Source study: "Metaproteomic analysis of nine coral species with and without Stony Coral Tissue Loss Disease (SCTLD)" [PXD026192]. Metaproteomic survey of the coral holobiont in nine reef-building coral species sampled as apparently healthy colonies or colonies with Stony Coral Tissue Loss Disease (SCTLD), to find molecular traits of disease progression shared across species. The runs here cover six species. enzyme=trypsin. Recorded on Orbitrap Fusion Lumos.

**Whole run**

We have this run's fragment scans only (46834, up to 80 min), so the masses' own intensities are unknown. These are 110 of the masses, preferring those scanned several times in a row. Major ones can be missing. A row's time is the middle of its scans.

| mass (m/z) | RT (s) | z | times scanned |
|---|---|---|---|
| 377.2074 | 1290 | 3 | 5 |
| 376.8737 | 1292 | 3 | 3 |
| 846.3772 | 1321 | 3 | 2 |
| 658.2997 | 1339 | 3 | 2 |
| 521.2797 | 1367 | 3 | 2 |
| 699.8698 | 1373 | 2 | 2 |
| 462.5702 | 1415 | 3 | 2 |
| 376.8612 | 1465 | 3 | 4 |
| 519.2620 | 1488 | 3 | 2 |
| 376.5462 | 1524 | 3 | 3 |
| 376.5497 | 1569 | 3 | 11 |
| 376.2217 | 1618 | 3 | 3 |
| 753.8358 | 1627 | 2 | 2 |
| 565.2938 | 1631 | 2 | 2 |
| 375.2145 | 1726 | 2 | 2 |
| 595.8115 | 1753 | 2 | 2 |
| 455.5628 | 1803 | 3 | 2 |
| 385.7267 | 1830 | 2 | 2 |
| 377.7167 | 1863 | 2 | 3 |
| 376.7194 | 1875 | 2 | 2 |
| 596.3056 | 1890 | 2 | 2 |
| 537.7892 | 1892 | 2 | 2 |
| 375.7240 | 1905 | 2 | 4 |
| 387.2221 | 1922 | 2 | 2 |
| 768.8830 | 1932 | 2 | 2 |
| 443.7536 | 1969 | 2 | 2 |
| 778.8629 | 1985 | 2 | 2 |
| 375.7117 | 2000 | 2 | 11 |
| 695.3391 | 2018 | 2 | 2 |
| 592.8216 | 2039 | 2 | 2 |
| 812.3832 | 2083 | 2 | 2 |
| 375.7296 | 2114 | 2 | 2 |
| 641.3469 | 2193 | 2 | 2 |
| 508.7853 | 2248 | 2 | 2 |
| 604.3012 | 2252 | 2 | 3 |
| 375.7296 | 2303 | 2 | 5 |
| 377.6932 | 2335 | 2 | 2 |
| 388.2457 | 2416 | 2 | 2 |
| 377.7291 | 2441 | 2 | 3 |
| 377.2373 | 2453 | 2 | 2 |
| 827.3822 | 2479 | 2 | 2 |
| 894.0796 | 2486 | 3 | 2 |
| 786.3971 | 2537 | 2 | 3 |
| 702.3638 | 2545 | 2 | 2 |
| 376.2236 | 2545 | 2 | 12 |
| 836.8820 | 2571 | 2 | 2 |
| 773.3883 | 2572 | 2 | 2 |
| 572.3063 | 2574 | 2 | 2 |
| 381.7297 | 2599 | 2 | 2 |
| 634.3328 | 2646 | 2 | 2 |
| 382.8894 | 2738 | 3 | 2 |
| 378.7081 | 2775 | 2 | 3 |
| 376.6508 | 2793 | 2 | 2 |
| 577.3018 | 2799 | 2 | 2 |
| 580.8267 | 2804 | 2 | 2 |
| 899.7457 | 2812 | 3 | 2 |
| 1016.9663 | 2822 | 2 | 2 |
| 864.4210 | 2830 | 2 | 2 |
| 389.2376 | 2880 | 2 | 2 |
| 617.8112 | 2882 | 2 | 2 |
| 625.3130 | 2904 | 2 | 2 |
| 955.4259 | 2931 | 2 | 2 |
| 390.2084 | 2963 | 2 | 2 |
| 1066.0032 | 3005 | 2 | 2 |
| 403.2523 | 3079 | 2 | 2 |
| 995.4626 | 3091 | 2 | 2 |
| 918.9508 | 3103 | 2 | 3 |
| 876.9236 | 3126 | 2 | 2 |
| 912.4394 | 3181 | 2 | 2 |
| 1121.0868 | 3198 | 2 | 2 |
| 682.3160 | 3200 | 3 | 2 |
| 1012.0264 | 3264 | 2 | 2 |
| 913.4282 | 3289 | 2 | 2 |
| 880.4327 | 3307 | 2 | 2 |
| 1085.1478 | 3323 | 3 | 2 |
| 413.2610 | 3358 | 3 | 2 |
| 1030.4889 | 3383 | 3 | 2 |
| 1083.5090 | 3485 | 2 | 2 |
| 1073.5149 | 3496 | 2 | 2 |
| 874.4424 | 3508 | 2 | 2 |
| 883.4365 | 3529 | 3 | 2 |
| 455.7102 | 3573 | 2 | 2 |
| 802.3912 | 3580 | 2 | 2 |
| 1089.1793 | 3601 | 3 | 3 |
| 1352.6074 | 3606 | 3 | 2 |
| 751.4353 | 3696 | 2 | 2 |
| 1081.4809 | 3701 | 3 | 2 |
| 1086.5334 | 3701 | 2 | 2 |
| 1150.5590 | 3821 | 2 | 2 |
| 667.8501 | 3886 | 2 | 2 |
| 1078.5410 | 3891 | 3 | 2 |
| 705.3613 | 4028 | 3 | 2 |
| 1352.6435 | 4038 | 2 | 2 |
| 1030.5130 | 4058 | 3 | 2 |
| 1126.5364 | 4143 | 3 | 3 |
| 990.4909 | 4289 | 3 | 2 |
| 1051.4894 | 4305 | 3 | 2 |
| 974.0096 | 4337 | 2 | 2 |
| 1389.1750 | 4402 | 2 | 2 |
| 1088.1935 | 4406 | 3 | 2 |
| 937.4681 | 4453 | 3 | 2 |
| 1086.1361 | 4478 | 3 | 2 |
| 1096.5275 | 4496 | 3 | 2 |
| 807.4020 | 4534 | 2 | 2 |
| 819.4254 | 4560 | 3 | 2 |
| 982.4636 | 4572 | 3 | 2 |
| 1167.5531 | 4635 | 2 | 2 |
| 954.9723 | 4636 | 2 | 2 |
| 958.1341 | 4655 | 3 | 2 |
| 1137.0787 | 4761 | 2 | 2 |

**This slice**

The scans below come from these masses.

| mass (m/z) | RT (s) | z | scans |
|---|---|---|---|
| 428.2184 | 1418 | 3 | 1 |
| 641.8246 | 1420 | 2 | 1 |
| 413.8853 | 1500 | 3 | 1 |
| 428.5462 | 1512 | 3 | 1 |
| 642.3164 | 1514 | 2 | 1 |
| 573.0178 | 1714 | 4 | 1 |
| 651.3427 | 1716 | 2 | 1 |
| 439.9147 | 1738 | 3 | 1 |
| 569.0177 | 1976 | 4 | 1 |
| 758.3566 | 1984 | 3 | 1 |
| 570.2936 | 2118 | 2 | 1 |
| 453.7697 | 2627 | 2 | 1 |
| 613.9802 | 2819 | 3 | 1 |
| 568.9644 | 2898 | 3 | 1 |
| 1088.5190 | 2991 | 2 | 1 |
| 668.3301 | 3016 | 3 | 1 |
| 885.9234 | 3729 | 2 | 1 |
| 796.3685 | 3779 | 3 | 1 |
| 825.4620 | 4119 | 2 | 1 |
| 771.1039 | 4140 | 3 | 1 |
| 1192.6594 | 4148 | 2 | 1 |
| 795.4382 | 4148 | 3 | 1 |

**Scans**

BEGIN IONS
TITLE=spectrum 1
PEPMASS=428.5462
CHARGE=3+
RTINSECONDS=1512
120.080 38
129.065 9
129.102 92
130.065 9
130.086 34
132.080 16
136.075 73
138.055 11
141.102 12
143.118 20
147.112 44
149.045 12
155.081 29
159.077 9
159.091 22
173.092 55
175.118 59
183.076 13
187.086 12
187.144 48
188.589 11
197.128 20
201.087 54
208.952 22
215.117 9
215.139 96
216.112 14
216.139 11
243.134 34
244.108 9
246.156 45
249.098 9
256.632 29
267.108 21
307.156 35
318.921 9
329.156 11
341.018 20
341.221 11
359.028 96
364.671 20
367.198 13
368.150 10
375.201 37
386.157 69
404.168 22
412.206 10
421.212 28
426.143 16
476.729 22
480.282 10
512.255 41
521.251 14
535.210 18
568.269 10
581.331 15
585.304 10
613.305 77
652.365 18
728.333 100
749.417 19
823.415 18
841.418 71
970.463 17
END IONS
Putative peptide: LEAELN(+0.98)THEAR (confident, 99%)
Matched peaks: y1 = 175.12 | y2 = 246.16 | y3 = 375.20 | y4 = 512.26 | y4^2 = 256.63 | y5 = 613.31 | y5^2 = 307.16 | y6 = 728.33 | y6^2 = 364.67 | y7 = 841.42 | y7^2 = 421.21 | y8 = 970.46 | y9^2 = 521.25 | b2 = 243.13 | y7-18 = 823.42 | y7-18^2 = 412.21 | y8-18^2 = 476.73 | a2 = 215.14 | int(EA-28) = 173.09 | int(EA-18) = 183.08 | int(EA) = 201.09 | int(HE-18) = 249.10 | int(HE) = 267.11 | a2 13C = 216.14

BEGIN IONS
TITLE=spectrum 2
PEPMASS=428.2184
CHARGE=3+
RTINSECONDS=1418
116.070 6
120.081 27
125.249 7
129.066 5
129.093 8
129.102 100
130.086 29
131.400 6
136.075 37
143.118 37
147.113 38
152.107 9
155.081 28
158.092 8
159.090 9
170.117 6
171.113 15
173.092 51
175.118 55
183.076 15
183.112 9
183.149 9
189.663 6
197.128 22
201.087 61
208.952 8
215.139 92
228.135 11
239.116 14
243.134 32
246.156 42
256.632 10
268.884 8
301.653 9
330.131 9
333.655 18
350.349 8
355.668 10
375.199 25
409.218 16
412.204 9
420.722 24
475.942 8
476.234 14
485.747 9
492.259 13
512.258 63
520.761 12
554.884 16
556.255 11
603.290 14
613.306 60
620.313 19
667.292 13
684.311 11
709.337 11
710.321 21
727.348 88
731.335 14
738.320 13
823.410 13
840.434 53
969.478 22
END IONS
Relative to scan 1, this peptide measures about 0.98 Da lighter. Recurring here: scan 1's b2, y1, y2, y3, y4, y4^2 and y5. Shifted by that mass, divided by the ion's charge: scan 1's y6 to 727.35, y7 to 840.43, y7^2 to 420.72, y8 to 969.48, y9^2 to 520.76.
Putative peptide: LEAELNTHEAR (confident, 99%)
Matched peaks: y1 = 175.12 | y2 = 246.16 | y3 = 375.20 | y4 = 512.26 | y4^2 = 256.63 | y5 = 613.31 | y6 = 727.35 | y7 = 840.43 | y7^2 = 420.72 | y8 = 969.48 | y9^2 = 520.76 | b2 = 243.13 | y1-17 = 158.09 | y6-18 = 709.34 | y6-17 = 710.32 | y6-17^2 = 355.67 | y7-17 = 823.41 | y7-17^2 = 412.20 | y8-18^2 = 476.23 | a2 = 215.14 | int(EA-28) = 173.09 | int(EA-18) = 183.08 | int(EA) = 201.09 | int(LN) = 228.14 | int(TH) = 239.12 | int(EAE) = 330.13

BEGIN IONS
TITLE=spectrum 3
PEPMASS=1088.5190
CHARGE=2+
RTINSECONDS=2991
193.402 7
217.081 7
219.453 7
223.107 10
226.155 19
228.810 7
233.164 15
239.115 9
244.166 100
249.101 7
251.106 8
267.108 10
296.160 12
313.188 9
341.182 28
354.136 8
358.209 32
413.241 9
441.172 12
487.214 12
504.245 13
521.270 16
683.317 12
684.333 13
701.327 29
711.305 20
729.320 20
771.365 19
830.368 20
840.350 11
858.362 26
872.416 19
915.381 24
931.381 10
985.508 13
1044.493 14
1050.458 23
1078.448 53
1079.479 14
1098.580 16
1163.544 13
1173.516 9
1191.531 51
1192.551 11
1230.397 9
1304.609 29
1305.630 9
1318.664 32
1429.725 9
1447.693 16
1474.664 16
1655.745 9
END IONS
Putative peptide: FLDDTHEGYIITSYYNPK (confident, 99%)
Matched peaks: y2 = 244.17 | y3 = 358.21 | y4 = 521.27 | y5 = 684.33 | y6 = 771.37 | y7 = 872.42 | y9 = 1098.58 | y11 = 1318.66 | y12 = 1447.69 | b6 = 729.32 | b7 = 858.36 | b8 = 915.38 | b9 = 1078.45 | b10 = 1191.53 | b11 = 1304.61 | b14 = 1655.75 | y2-18 = 226.16 | y3-17 = 341.18 | y4-17 = 504.25 | b6-18 = 711.31 | b7-18 = 840.35 | b10-18 = 1173.52 | a2 = 233.16 | a6 = 701.33 | a7 = 830.37 | int(DT) = 217.08 | int(TH) = 239.12 | int(HE) = 267.11 | int(YYN) = 441.17

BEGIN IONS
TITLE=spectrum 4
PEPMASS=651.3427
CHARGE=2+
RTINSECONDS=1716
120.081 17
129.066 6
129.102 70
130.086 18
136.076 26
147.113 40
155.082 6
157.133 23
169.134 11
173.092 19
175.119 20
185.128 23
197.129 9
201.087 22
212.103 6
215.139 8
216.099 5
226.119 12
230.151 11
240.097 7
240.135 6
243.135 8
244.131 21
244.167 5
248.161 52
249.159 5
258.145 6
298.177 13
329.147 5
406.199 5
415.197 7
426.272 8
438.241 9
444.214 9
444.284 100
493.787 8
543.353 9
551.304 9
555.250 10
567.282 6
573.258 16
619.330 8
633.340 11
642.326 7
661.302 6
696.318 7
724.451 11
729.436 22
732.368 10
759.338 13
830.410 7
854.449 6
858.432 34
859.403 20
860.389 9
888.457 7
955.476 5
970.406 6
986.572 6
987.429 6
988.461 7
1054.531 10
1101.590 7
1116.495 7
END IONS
Putative peptide: AEDKEWVPVTK (confident, 99%)
Matched peaks: y1 = 147.11 | y2 = 248.16 | y4 = 444.28 | y5 = 543.35 | y6 = 729.44 | y8 = 986.57 | y8^2 = 493.79 | y9 = 1101.59 | y9^2 = 551.30 | b2 = 201.09 | b4 = 444.21 | b5 = 573.26 | b6 = 759.34 | b8 = 955.48 | b9 = 1054.53 | y1-18 = 129.10 | y1-17 = 130.09 | y2-18 = 230.15 | y4-18 = 426.27 | b5-18 = 555.25 | a2 = 173.09 | p-18^2 = 642.33 | int(VP-28) = 169.13 | int(VP) = 197.13 | int(KE-18) = 240.14 | int(DK) = 244.13 | int(KE) = 258.15 | int(PVT) = 298.18 | int(EWV) = 415.20

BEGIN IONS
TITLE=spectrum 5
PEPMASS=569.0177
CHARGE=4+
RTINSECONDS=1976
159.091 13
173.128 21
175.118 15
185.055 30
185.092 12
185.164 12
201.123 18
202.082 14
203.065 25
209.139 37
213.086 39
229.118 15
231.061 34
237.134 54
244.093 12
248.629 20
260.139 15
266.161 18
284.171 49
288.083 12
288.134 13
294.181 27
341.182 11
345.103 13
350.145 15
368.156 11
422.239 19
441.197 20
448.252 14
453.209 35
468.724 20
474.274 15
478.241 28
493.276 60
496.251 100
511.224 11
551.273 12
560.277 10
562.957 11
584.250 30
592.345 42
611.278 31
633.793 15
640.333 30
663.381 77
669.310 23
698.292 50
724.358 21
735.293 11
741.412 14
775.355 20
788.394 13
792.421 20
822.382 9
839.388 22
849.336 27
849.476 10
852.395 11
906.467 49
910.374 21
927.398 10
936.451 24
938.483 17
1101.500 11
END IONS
Putative peptide: HVTDMNPDKVEAPDLDPDHK (confident, 99%)
Matched peaks: y2 = 284.17 | y4 = 496.25 | y4^2 = 248.63 | y5 = 611.28 | y6 = 724.36 | y7 = 839.39 | y8 = 936.45 | y8^2 = 468.72 | y14^2 = 788.39 | b2 = 237.13 | b4 = 453.21 | b5 = 584.25 | b6 = 698.29 | b8 = 910.37 | b11^2 = 633.79 | b12^2 = 669.31 | b14^2 = 775.36 | y2-18 = 266.16 | y4-18 = 478.24 | b9-17^2 = 511.22 | a2 = 209.14 | int(VT-28) = 173.13 | int(PD-28) = 185.09 | int(VT) = 201.12 | int(PD) = 213.09 | int(VE) = 229.12 | int(PDK) = 341.18 | int(PDH) = 350.15 | int(PDLD) = 441.20 | int(PDKVEA) = 640.33

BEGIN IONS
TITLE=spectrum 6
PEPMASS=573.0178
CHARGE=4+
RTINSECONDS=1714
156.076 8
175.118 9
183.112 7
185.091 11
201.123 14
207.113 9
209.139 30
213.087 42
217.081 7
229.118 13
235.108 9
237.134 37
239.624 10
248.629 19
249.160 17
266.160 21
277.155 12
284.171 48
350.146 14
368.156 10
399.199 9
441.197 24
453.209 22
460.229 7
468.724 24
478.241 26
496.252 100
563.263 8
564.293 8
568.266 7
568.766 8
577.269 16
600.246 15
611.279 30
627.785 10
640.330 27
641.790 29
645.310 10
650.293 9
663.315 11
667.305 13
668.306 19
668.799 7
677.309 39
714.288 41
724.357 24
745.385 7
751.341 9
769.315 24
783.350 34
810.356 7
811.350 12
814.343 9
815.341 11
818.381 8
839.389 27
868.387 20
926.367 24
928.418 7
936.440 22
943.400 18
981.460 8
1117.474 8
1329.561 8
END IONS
Compared with scan 5, this peptide measures about 16.00 Da heavier. The peaks in common include that scan's y2, y4, y4^2, y5, y6, y7, y8 and y8^2. Shifted by that mass, divided by the ion's charge: that scan's b5 to 600.25, b6 to 714.29, b8 to 926.37, b11^2 to 641.79, b12^2 to 677.31.
Putative peptide: HVTDM(+15.99)NPDKVEAPDLDPDHK (confident, 99%)
Matched peaks: y2 = 284.17 | y3 = 399.20 | y4 = 496.25 | y4^2 = 248.63 | y5 = 611.28 | y6 = 724.36 | y7 = 839.39 | y8 = 936.44 | y8^2 = 468.72 | y10^2 = 568.77 | b2 = 237.13 | b4 = 453.21 | b5 = 600.25 | b6 = 714.29 | b8 = 926.37 | b10^2 = 577.27 | b11^2 = 641.79 | b12^2 = 677.31 | b14^2 = 783.35 | y2-18 = 266.16 | y4-18 = 478.24 | y4-18^2 = 239.62 | b6-64 = 650.29 | b10-18^2 = 568.27 | b12-18^2 = 668.31 | b12-17^2 = 668.80 | a2 = 209.14 | int(VT-18) = 183.11 | int(PD-28) = 185.09 | int(VT) = 201.12 | int(PD) = 213.09 | int(TD) = 217.08 | int(VE) = 229.12 | int(PDH) = 350.15 | int(PDLD) = 441.20 | int(PDKVEA) = 640.33

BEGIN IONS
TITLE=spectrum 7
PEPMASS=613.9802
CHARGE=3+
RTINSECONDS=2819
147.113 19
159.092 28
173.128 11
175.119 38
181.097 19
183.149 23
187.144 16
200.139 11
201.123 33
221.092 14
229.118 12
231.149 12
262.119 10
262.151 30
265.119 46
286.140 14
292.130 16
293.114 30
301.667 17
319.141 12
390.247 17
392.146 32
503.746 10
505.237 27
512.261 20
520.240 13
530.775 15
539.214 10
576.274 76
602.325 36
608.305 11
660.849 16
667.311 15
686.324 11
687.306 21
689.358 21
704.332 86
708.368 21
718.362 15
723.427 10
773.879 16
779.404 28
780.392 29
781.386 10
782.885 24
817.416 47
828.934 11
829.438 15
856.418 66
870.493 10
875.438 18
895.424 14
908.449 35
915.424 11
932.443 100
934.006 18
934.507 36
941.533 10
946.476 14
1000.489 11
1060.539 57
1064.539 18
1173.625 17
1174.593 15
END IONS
Putative peptide: KFEDFLKDIQANESR (confident, 99%)
Matched peaks: y1 = 175.12 | y2 = 262.15 | y4 = 505.24 | y5 = 576.27 | y6 = 704.33 | y7 = 817.42 | y8 = 932.44 | y9 = 1060.54 | y9^2 = 530.78 | y10 = 1173.63 | y11^2 = 660.85 | y12^2 = 718.36 | y13^2 = 782.89 | y14^2 = 856.42 | b4 = 520.24 | b5 = 667.31 | b6 = 780.39 | b8^2 = 512.26 | y6-18 = 686.32 | y6-17 = 687.31 | y8-17 = 915.42 | y13-18^2 = 773.88 | b8-17^2 = 503.75 | b13-17^2 = 781.39 | p-17^3 = 608.31 | int(DI-28) = 201.12 | int(DI) = 229.12 | int(FED) = 392.15 | int(FEDF) = 539.21

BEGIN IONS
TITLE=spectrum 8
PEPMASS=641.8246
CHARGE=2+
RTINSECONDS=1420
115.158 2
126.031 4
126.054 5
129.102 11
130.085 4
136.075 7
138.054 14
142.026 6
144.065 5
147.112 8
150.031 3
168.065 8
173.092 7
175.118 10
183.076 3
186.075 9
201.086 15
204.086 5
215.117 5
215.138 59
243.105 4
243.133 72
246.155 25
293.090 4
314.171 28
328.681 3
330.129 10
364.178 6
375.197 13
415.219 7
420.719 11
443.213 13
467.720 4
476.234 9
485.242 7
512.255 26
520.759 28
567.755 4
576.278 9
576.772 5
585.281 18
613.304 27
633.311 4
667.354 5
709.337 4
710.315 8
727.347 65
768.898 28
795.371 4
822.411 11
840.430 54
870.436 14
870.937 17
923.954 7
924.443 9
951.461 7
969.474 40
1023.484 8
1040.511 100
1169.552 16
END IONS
The same neutral mass as scan 2, at another charge and at about the same time. The peaks in common include that scan's y3, y4, y5, y6, y7, y7^2, y8 and y9^2.
Putative peptide: LEAELNTHEAR (confident, 99%)
Matched peaks: y1 = 175.12 | y2 = 246.16 | y3 = 375.20 | y4 = 512.26 | y5 = 613.30 | y6 = 727.35 | y6^2 = 364.18 | y7 = 840.43 | y7^2 = 420.72 | y8 = 969.47 | y8^2 = 485.24 | y9 = 1040.51 | y9^2 = 520.76 | y10 = 1169.55 | y10^2 = 585.28 | b2 = 243.13 | b3 = 314.17 | b4 = 443.21 | y6-18 = 709.34 | y6-17 = 710.32 | y8-18 = 951.46 | y8-18^2 = 476.23 | y9-17 = 1023.48 | y10-18^2 = 576.28 | y10-17^2 = 576.77 | a2 = 215.14 | a4 = 415.22 | p-17^2 = 633.31 | int(EA-28) = 173.09 | int(EA-18) = 183.08 | int(EA) = 201.09 | int(EAE) = 330.13

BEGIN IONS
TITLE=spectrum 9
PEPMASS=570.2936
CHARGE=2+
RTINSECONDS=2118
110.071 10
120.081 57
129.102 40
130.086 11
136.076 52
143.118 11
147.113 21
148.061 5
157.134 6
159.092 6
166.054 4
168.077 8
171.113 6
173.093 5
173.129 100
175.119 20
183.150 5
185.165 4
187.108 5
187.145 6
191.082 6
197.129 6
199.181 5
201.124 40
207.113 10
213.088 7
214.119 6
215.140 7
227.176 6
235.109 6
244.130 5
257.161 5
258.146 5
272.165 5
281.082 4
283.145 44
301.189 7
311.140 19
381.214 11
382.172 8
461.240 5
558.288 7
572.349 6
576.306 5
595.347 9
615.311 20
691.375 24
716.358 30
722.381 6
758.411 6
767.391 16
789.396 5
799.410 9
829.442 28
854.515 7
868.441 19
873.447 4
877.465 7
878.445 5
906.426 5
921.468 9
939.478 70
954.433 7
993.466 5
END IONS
Putative peptide: FYLTGPDAQK (confident, 99%)
Matched peaks: y1 = 147.11 | y4 = 461.24 | y5 = 558.29 | y6 = 615.31 | y7 = 716.36 | y8 = 829.44 | b2 = 311.14 | b9 = 993.47 | y1-18 = 129.10 | y1-17 = 130.09 | y2-18 = 257.16 | y2-17 = 258.15 | a2 = 283.15 | imm F = 120.08 | imm Y = 136.08

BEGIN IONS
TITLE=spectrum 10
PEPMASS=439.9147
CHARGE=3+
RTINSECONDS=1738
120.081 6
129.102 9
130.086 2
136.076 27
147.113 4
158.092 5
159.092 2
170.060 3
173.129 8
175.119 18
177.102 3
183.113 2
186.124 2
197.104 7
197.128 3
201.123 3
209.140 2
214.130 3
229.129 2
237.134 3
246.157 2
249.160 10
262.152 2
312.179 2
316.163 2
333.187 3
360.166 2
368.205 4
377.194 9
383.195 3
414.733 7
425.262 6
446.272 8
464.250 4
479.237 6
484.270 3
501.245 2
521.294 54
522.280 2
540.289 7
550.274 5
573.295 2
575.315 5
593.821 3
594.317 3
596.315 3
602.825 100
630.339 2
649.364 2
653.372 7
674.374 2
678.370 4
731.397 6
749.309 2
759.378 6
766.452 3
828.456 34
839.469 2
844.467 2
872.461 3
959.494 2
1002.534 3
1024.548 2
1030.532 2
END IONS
Putative peptide: IYGRPGVELSAR (confident, 99%)
Matched peaks: y1 = 175.12 | y2 = 246.16 | y3 = 333.19 | y4 = 446.27 | y5 = 575.32 | y8 = 828.46 | y8^2 = 414.73 | y10^2 = 521.29 | y11^2 = 602.83 | b8 = 872.46 | y1-17 = 158.09 | y2-17 = 229.13 | y10-17 = 1024.55 | y11-18^2 = 593.82 | y11-17^2 = 594.32 | b3-18 = 316.16 | b9-18^2 = 484.27 | a2 = 249.16 | a8 = 844.47 | int(LS-28) = 173.13 | int(LS-18) = 183.11 | int(LS) = 201.12 | int(GR) = 214.13 | int(GRPG) = 368.21 | int(YGR) = 377.19 | int(PGVE) = 383.20 | imm Y = 136.08

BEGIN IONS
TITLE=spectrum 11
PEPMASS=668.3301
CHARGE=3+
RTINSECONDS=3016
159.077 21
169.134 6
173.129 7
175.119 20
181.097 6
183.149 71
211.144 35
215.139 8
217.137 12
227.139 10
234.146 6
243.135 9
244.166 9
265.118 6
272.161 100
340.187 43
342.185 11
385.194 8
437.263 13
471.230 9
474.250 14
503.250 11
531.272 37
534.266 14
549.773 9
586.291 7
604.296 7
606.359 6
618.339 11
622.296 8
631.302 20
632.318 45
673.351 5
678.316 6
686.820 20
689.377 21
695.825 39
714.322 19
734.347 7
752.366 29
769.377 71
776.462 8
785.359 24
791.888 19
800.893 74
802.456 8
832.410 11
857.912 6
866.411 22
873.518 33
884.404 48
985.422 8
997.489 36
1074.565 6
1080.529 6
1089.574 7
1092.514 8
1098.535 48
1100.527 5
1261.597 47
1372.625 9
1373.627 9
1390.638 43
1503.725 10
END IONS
Putative peptide: TGIMP(+15.99)IEFTLDHTGPMAR (possible, 50%); alternatively TGIM(+15.99)PIEFTLDHTGPMAR (possible, 40%); alternatively TGIMPIEFTLDH(+15.99)TGPMAR (unlikely, 5%)
These differ only in where the modification sits.
Matched peaks for the first candidate: y1 = 175.12 | y4 = 474.25 | y5 = 531.27 | y6 = 632.32 | y7 = 769.38 | y7^2 = 385.19 | y8 = 884.40 | y9 = 997.49 | y10 = 1098.54 | y10^2 = 549.77 | y14^2 = 800.89 | y15^2 = 866.41 | b2 = 159.08 | b3 = 272.16 | y10-18 = 1080.53 | y14-18^2 = 791.89 | a3 = 244.17 | int(TL) = 215.14 | int(P(+15.99)I) = 227.14 | int(IE) = 243.14 | int(P(+15.99)IEF) = 503.25 | int(P(+15.99)IEFT) = 604.30

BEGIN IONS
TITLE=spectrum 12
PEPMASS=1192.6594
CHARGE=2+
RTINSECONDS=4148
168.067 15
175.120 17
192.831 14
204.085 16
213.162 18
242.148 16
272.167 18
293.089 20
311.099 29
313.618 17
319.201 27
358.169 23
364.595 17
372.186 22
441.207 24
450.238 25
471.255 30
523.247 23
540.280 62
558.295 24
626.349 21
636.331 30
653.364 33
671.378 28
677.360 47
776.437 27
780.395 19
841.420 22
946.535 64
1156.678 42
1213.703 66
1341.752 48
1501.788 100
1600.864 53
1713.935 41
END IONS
Putative peptide: ISIGSNVLVC(+57.02)GAGPIGLVNLMTAK (probable, 90%)
Matched peaks: y3 = 319.20 | y4 = 450.24 | y6 = 677.36 | y7 = 776.44 | y9 = 946.54 | y11 = 1156.68 | y12 = 1213.70 | y14 = 1341.75 | y15 = 1501.79 | y16 = 1600.86 | y17 = 1713.94 | b7 = 671.38 | b7-18 = 653.36 | int(IGSN) = 372.19

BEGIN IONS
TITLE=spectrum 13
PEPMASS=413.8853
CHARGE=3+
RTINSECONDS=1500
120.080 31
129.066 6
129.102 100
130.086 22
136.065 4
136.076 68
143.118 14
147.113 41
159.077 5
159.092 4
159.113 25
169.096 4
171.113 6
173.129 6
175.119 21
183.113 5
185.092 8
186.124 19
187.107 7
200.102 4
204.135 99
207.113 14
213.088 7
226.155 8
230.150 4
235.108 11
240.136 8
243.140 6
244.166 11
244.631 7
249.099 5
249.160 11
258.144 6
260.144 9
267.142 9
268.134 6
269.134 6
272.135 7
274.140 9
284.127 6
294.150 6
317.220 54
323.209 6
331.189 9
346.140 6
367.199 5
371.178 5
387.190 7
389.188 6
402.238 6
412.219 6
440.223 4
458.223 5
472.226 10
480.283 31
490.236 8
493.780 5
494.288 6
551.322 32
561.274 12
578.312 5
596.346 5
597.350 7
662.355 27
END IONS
Putative peptide: MKETAQAYLGK (confident, 99%)
Matched peaks: y1 = 147.11 | y2 = 204.14 | y3 = 317.22 | y3^2 = 159.11 | y4 = 480.28 | y5 = 551.32 | b2 = 260.14 | b3 = 389.19 | b4 = 490.24 | b5 = 561.27 | y1-18 = 129.10 | y1-17 = 130.09 | y2-18 = 186.12 | y2-17 = 187.11 | y6-17 = 662.36 | y7-17^2 = 367.20 | b3-18 = 371.18 | b4-18 = 472.23 | b5-18^2 = 272.14 | int(LG-28) = 143.12 | int(LG) = 171.11 | int(AY-28) = 207.11 | int(KE-28) = 230.15 | int(AY) = 235.11 | int(KE-18) = 240.14 | int(KE) = 258.14 | imm Y = 136.08

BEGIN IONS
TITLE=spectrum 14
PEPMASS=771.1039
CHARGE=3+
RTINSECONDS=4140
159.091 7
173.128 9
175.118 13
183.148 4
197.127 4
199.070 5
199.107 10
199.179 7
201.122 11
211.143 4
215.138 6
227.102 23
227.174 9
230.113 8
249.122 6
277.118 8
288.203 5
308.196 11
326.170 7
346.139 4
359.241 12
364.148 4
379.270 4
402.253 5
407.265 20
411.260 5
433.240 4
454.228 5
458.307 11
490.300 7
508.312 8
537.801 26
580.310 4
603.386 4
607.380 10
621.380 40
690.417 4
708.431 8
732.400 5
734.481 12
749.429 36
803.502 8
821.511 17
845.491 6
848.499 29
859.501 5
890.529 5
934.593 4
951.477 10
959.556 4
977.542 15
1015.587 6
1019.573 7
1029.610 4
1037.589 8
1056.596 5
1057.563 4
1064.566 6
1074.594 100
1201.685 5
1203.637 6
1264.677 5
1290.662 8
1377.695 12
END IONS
Putative peptide: LSPPLVTLLSSEPEVQYVALR (confident, 99%)
Matched peaks: y1 = 175.12 | y2 = 288.20 | y3 = 359.24 | y4 = 458.31 | y6 = 749.43 | y7 = 848.50 | y8 = 977.54 | y9 = 1074.59 | y9^2 = 537.80 | y10 = 1203.64 | y11 = 1290.66 | y12 = 1377.70 | b2 = 201.12 | b5 = 508.31 | b6 = 607.38 | b7 = 708.43 | b8 = 821.51 | b9 = 934.59 | y6-17 = 732.40 | y9-17 = 1057.56 | b5-18 = 490.30 | b7-18 = 690.42 | b8-18 = 803.50 | a2 = 173.13 | int(PL-28) = 183.15 | int(TL-18) = 197.13 | int(EP-28) = 199.11 | int(LL-28) = 199.18 | int(PL) = 211.14 | int(TL) = 215.14 | int(EP) = 227.10 | int(LL) = 227.17 | int(PPL) = 308.20 | int(PEV) = 326.17 | int(PPLV) = 407.27 | int(PLVT) = 411.26 | int(PEVQ) = 454.23

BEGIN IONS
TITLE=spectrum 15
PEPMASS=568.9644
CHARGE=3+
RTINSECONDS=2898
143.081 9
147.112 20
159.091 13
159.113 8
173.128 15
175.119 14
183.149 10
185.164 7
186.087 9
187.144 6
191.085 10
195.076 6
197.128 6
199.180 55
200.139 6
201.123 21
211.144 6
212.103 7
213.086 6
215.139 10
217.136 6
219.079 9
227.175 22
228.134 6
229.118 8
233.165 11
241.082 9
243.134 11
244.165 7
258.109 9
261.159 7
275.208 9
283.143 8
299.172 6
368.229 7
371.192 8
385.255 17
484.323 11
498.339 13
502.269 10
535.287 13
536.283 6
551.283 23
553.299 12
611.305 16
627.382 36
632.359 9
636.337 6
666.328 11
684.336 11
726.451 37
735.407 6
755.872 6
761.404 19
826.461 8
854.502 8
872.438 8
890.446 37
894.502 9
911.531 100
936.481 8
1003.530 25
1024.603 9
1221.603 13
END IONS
Putative peptide: QELIAM(+15.99)LEEDELKK (confident, 99%)
Matched peaks: y1 = 147.11 | y2 = 275.21 | y5 = 632.36 | y6 = 761.40 | y7 = 890.45 | y8 = 1003.53 | y8^2 = 502.27 | y10 = 1221.60 | y10^2 = 611.31 | b2 = 258.11 | b3 = 371.19 | y7-18 = 872.44 | b2-17 = 241.08 | b6-18 = 684.34

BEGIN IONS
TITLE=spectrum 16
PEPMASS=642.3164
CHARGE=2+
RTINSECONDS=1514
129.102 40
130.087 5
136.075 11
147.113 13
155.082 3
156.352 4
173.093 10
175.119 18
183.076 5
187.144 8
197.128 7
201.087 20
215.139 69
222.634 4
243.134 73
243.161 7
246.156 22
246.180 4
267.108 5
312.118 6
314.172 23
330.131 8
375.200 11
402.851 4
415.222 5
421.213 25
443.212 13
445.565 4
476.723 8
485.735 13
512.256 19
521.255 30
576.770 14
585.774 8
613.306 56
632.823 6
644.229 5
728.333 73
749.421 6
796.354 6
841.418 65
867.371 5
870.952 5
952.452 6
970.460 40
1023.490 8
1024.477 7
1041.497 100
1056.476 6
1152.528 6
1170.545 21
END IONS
Same neutral mass as scan 1, in a different charge state and at about the same time. The peaks in common include scan 1's y3, y4, y5, y6, y7, y7^2, y8 and y9^2.
Putative peptide: LEAELN(+0.98)THEAR (confident, 99%)
Matched peaks: y1 = 175.12 | y2 = 246.16 | y3 = 375.20 | y4 = 512.26 | y5 = 613.31 | y6 = 728.33 | y7 = 841.42 | y7^2 = 421.21 | y8 = 970.46 | y8^2 = 485.74 | y9 = 1041.50 | y9^2 = 521.26 | y10 = 1170.55 | y10^2 = 585.77 | b2 = 243.13 | b3 = 314.17 | b4 = 443.21 | y8-18 = 952.45 | y8-18^2 = 476.72 | y9-18 = 1023.49 | y9-17 = 1024.48 | y10-18 = 1152.53 | y10-18^2 = 576.77 | a2 = 215.14 | a4 = 415.22 | int(EA-28) = 173.09 | int(EA-18) = 183.08 | int(EA) = 201.09 | int(HE) = 267.11 | int(EAE-18) = 312.12 | int(EAE) = 330.13

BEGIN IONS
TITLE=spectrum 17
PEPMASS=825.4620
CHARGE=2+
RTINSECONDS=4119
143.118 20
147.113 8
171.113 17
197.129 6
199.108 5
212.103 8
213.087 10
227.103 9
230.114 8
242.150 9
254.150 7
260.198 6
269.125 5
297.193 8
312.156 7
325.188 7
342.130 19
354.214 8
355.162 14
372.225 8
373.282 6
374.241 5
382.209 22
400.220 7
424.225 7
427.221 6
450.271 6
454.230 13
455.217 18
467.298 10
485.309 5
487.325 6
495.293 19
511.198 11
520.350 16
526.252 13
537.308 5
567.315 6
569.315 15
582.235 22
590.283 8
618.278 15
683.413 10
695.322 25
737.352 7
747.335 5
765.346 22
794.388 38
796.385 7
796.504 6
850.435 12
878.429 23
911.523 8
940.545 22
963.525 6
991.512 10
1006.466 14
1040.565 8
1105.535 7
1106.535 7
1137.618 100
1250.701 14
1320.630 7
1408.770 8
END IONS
Putative peptide: none found

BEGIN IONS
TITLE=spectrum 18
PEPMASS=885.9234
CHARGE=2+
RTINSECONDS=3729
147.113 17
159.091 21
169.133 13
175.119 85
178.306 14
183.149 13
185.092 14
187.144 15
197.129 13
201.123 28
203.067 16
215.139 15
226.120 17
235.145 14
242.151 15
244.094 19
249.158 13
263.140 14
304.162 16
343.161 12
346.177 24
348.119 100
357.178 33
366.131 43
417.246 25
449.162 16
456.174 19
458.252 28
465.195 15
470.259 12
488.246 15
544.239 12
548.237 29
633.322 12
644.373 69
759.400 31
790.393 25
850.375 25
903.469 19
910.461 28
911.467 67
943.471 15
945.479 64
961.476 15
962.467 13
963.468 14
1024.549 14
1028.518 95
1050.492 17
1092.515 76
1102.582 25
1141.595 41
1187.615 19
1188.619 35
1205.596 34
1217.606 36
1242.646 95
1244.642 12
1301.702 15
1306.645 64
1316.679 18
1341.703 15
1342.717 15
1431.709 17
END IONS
Putative peptide: DSYVTIM(+15.99)WDNIIER (confident, 99%)
Matched peaks: y1 = 175.12 | y2 = 304.16 | y3 = 417.25 | y5 = 644.37 | y6 = 759.40 | y7 = 945.48 | y8 = 1092.52 | y9 = 1205.60 | y10 = 1306.65 | b2 = 203.07 | b3 = 366.13 | b4 = 465.20 | y8-64 = 1028.52 | y9-64 = 1141.60 | y10-64 = 1242.65 | b3-18 = 348.12 | b5-18 = 548.24 | int(DNI) = 343.16 | int(NIIE) = 470.26 | imm W = 159.09

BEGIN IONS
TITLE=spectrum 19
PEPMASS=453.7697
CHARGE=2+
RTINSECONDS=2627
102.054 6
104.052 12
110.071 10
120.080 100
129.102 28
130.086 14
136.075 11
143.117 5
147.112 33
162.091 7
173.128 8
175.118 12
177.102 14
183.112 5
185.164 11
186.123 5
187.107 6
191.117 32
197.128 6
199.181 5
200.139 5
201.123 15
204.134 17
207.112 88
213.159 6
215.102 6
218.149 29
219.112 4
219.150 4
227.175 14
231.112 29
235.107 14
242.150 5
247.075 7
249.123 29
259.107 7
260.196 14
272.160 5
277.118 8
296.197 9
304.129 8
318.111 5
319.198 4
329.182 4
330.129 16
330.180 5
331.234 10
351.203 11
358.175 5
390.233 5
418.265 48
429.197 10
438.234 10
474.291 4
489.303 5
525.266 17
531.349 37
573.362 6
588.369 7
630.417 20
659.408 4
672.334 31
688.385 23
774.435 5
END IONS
Putative peptide: EFVISLAK (probable, 95%)
Matched peaks: y1 = 147.11 | y2 = 218.15 | y3 = 331.23 | y4 = 418.27 | y5 = 531.35 | y6 = 630.42 | b2 = 277.12 | y1-18 = 129.10 | y1-17 = 130.09 | y2-18 = 200.14 | y2-17 = 201.12 | b2-18 = 259.11 | b3-18 = 358.18 | a1 = 102.05 | a2 = 249.12 | int(SLA) = 272.16 | imm F = 120.08

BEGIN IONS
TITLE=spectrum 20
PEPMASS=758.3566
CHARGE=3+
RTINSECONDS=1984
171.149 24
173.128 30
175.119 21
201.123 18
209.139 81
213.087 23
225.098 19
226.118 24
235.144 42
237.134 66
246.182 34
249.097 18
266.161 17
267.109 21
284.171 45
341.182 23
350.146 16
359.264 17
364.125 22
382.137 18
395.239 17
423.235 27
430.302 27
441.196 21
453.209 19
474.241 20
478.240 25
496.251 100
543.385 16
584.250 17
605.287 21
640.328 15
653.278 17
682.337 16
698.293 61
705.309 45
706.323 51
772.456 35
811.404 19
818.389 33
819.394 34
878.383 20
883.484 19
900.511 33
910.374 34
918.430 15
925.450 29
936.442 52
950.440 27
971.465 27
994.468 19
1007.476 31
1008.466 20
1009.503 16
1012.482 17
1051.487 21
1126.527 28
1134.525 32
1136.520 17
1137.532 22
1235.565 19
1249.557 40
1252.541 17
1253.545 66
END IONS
The same neutral mass as scan 5, at another charge and at about the same time. The peaks in common include that scan's b2, b4, b5, b6, b8, y2, y4 and y8.
Putative peptide: HVTDMNPDKVEAPDLDPDHK (confident, 99%)
Matched peaks: y2 = 284.17 | y4 = 496.25 | y8 = 936.44 | y9 = 1007.48 | y10 = 1136.52 | b2 = 237.13 | b4 = 453.21 | b5 = 584.25 | b6 = 698.29 | b8 = 910.37 | b10 = 1137.53 | y2-18 = 266.16 | y4-18 = 478.24 | y8-18 = 918.43 | b11-17 = 1249.56 | a2 = 209.14 | int(PDK) = 341.18 | int(PDH) = 350.15 | int(PDLD) = 441.20 | int(PDKVEA) = 640.33 | int(PDLDPD) = 653.28

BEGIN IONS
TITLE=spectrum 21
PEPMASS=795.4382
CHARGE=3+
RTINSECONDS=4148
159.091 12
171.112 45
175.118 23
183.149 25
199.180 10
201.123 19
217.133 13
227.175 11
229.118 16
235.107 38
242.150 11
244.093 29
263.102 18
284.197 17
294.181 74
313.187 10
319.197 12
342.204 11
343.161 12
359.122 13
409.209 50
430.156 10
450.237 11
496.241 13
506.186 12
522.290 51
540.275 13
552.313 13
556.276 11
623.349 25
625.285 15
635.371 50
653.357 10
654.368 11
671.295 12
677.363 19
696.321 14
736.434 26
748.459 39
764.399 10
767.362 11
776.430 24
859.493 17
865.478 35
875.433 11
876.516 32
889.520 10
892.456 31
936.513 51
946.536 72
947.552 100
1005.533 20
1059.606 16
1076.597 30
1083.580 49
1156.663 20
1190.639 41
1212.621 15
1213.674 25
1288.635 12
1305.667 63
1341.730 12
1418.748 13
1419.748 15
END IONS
The same neutral mass as scan 12, in a different charge state and at about the same time. Recurring here: that scan's y3, y4, y6, y7, y9, y11 and y14.
Putative peptide: ISIGSNVLVC(+57.02)GAGPIGLVNLMTAK (probable, 90%)
Matched peaks: y3 = 319.20 | y4 = 450.24 | y6 = 677.36 | y7 = 776.43 | y8 = 889.52 | y9 = 946.54 | y10 = 1059.61 | y11 = 1156.66 | y12 = 1213.67 | y14 = 1341.73 | b2 = 201.12 | y22-18^2 = 1083.58 | b7-18 = 653.36

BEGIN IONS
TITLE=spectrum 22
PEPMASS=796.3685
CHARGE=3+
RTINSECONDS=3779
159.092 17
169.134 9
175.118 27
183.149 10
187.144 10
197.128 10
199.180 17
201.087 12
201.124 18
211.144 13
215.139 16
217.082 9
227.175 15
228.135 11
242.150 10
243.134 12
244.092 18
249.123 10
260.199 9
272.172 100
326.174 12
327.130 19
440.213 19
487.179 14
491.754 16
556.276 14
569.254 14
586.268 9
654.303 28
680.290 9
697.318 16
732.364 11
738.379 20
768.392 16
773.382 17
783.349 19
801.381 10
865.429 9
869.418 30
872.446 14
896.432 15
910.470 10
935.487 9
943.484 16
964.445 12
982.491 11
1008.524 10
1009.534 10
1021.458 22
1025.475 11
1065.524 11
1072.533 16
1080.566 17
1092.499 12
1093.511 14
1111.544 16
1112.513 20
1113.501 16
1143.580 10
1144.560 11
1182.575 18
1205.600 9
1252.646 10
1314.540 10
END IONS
Putative peptide: LRESATDVAEAM(+15.99)AEIEGYMQR picked at isotope +1 (probable, 90%)
Matched peaks: y1 = 175.12 | y5 = 654.30 | y6 = 783.35 | y7 = 896.43 | y8 = 1025.48 | b7 = 773.38 | b8 = 872.45 | b9 = 943.48 | b10 = 1072.53 | b11 = 1143.58 | y7-17^2 = 440.21

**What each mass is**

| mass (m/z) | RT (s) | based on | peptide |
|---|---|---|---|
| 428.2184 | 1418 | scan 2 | LEAELNTHEAR |
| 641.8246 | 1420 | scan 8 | LEAELNTHEAR |
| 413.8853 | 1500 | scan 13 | MKETAQAYLGK |
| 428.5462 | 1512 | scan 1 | LEAELN(+0.98)THEAR |
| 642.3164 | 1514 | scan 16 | LEAELN(+0.98)THEAR |
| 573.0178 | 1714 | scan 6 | HVTDM(+15.99)NPDKVEAPDLDPDHK |
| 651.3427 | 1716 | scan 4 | AEDKEWVPVTK |
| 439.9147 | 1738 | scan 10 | IYGRPGVELSAR |
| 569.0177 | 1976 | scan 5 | HVTDMNPDKVEAPDLDPDHK |
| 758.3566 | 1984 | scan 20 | HVTDMNPDKVEAPDLDPDHK |
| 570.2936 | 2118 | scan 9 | FYLTGPDAQK |
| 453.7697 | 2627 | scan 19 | EFVISLAK |
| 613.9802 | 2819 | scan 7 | KFEDFLKDIQANESR |
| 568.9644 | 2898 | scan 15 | QELIAM(+15.99)LEEDELKK |
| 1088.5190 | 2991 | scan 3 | FLDDTHEGYIITSYYNPK |
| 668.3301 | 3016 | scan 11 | TGIMP(+15.99)IEFTLDHTGPMAR (site uncertain) |
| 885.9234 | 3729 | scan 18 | DSYVTIM(+15.99)WDNIIER |
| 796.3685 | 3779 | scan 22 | LRESATDVAEAM(+15.99)AEIEGYMQR picked at isotope +1 |
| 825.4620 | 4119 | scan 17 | not assigned |
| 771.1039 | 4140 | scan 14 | LSPPLVTLLSSEPEVQYVALR |
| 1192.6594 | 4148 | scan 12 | ISIGSNVLVC(+57.02)GAGPIGLVNLMTAK |
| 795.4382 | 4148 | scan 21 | ISIGSNVLVC(+57.02)GAGPIGLVNLMTAK |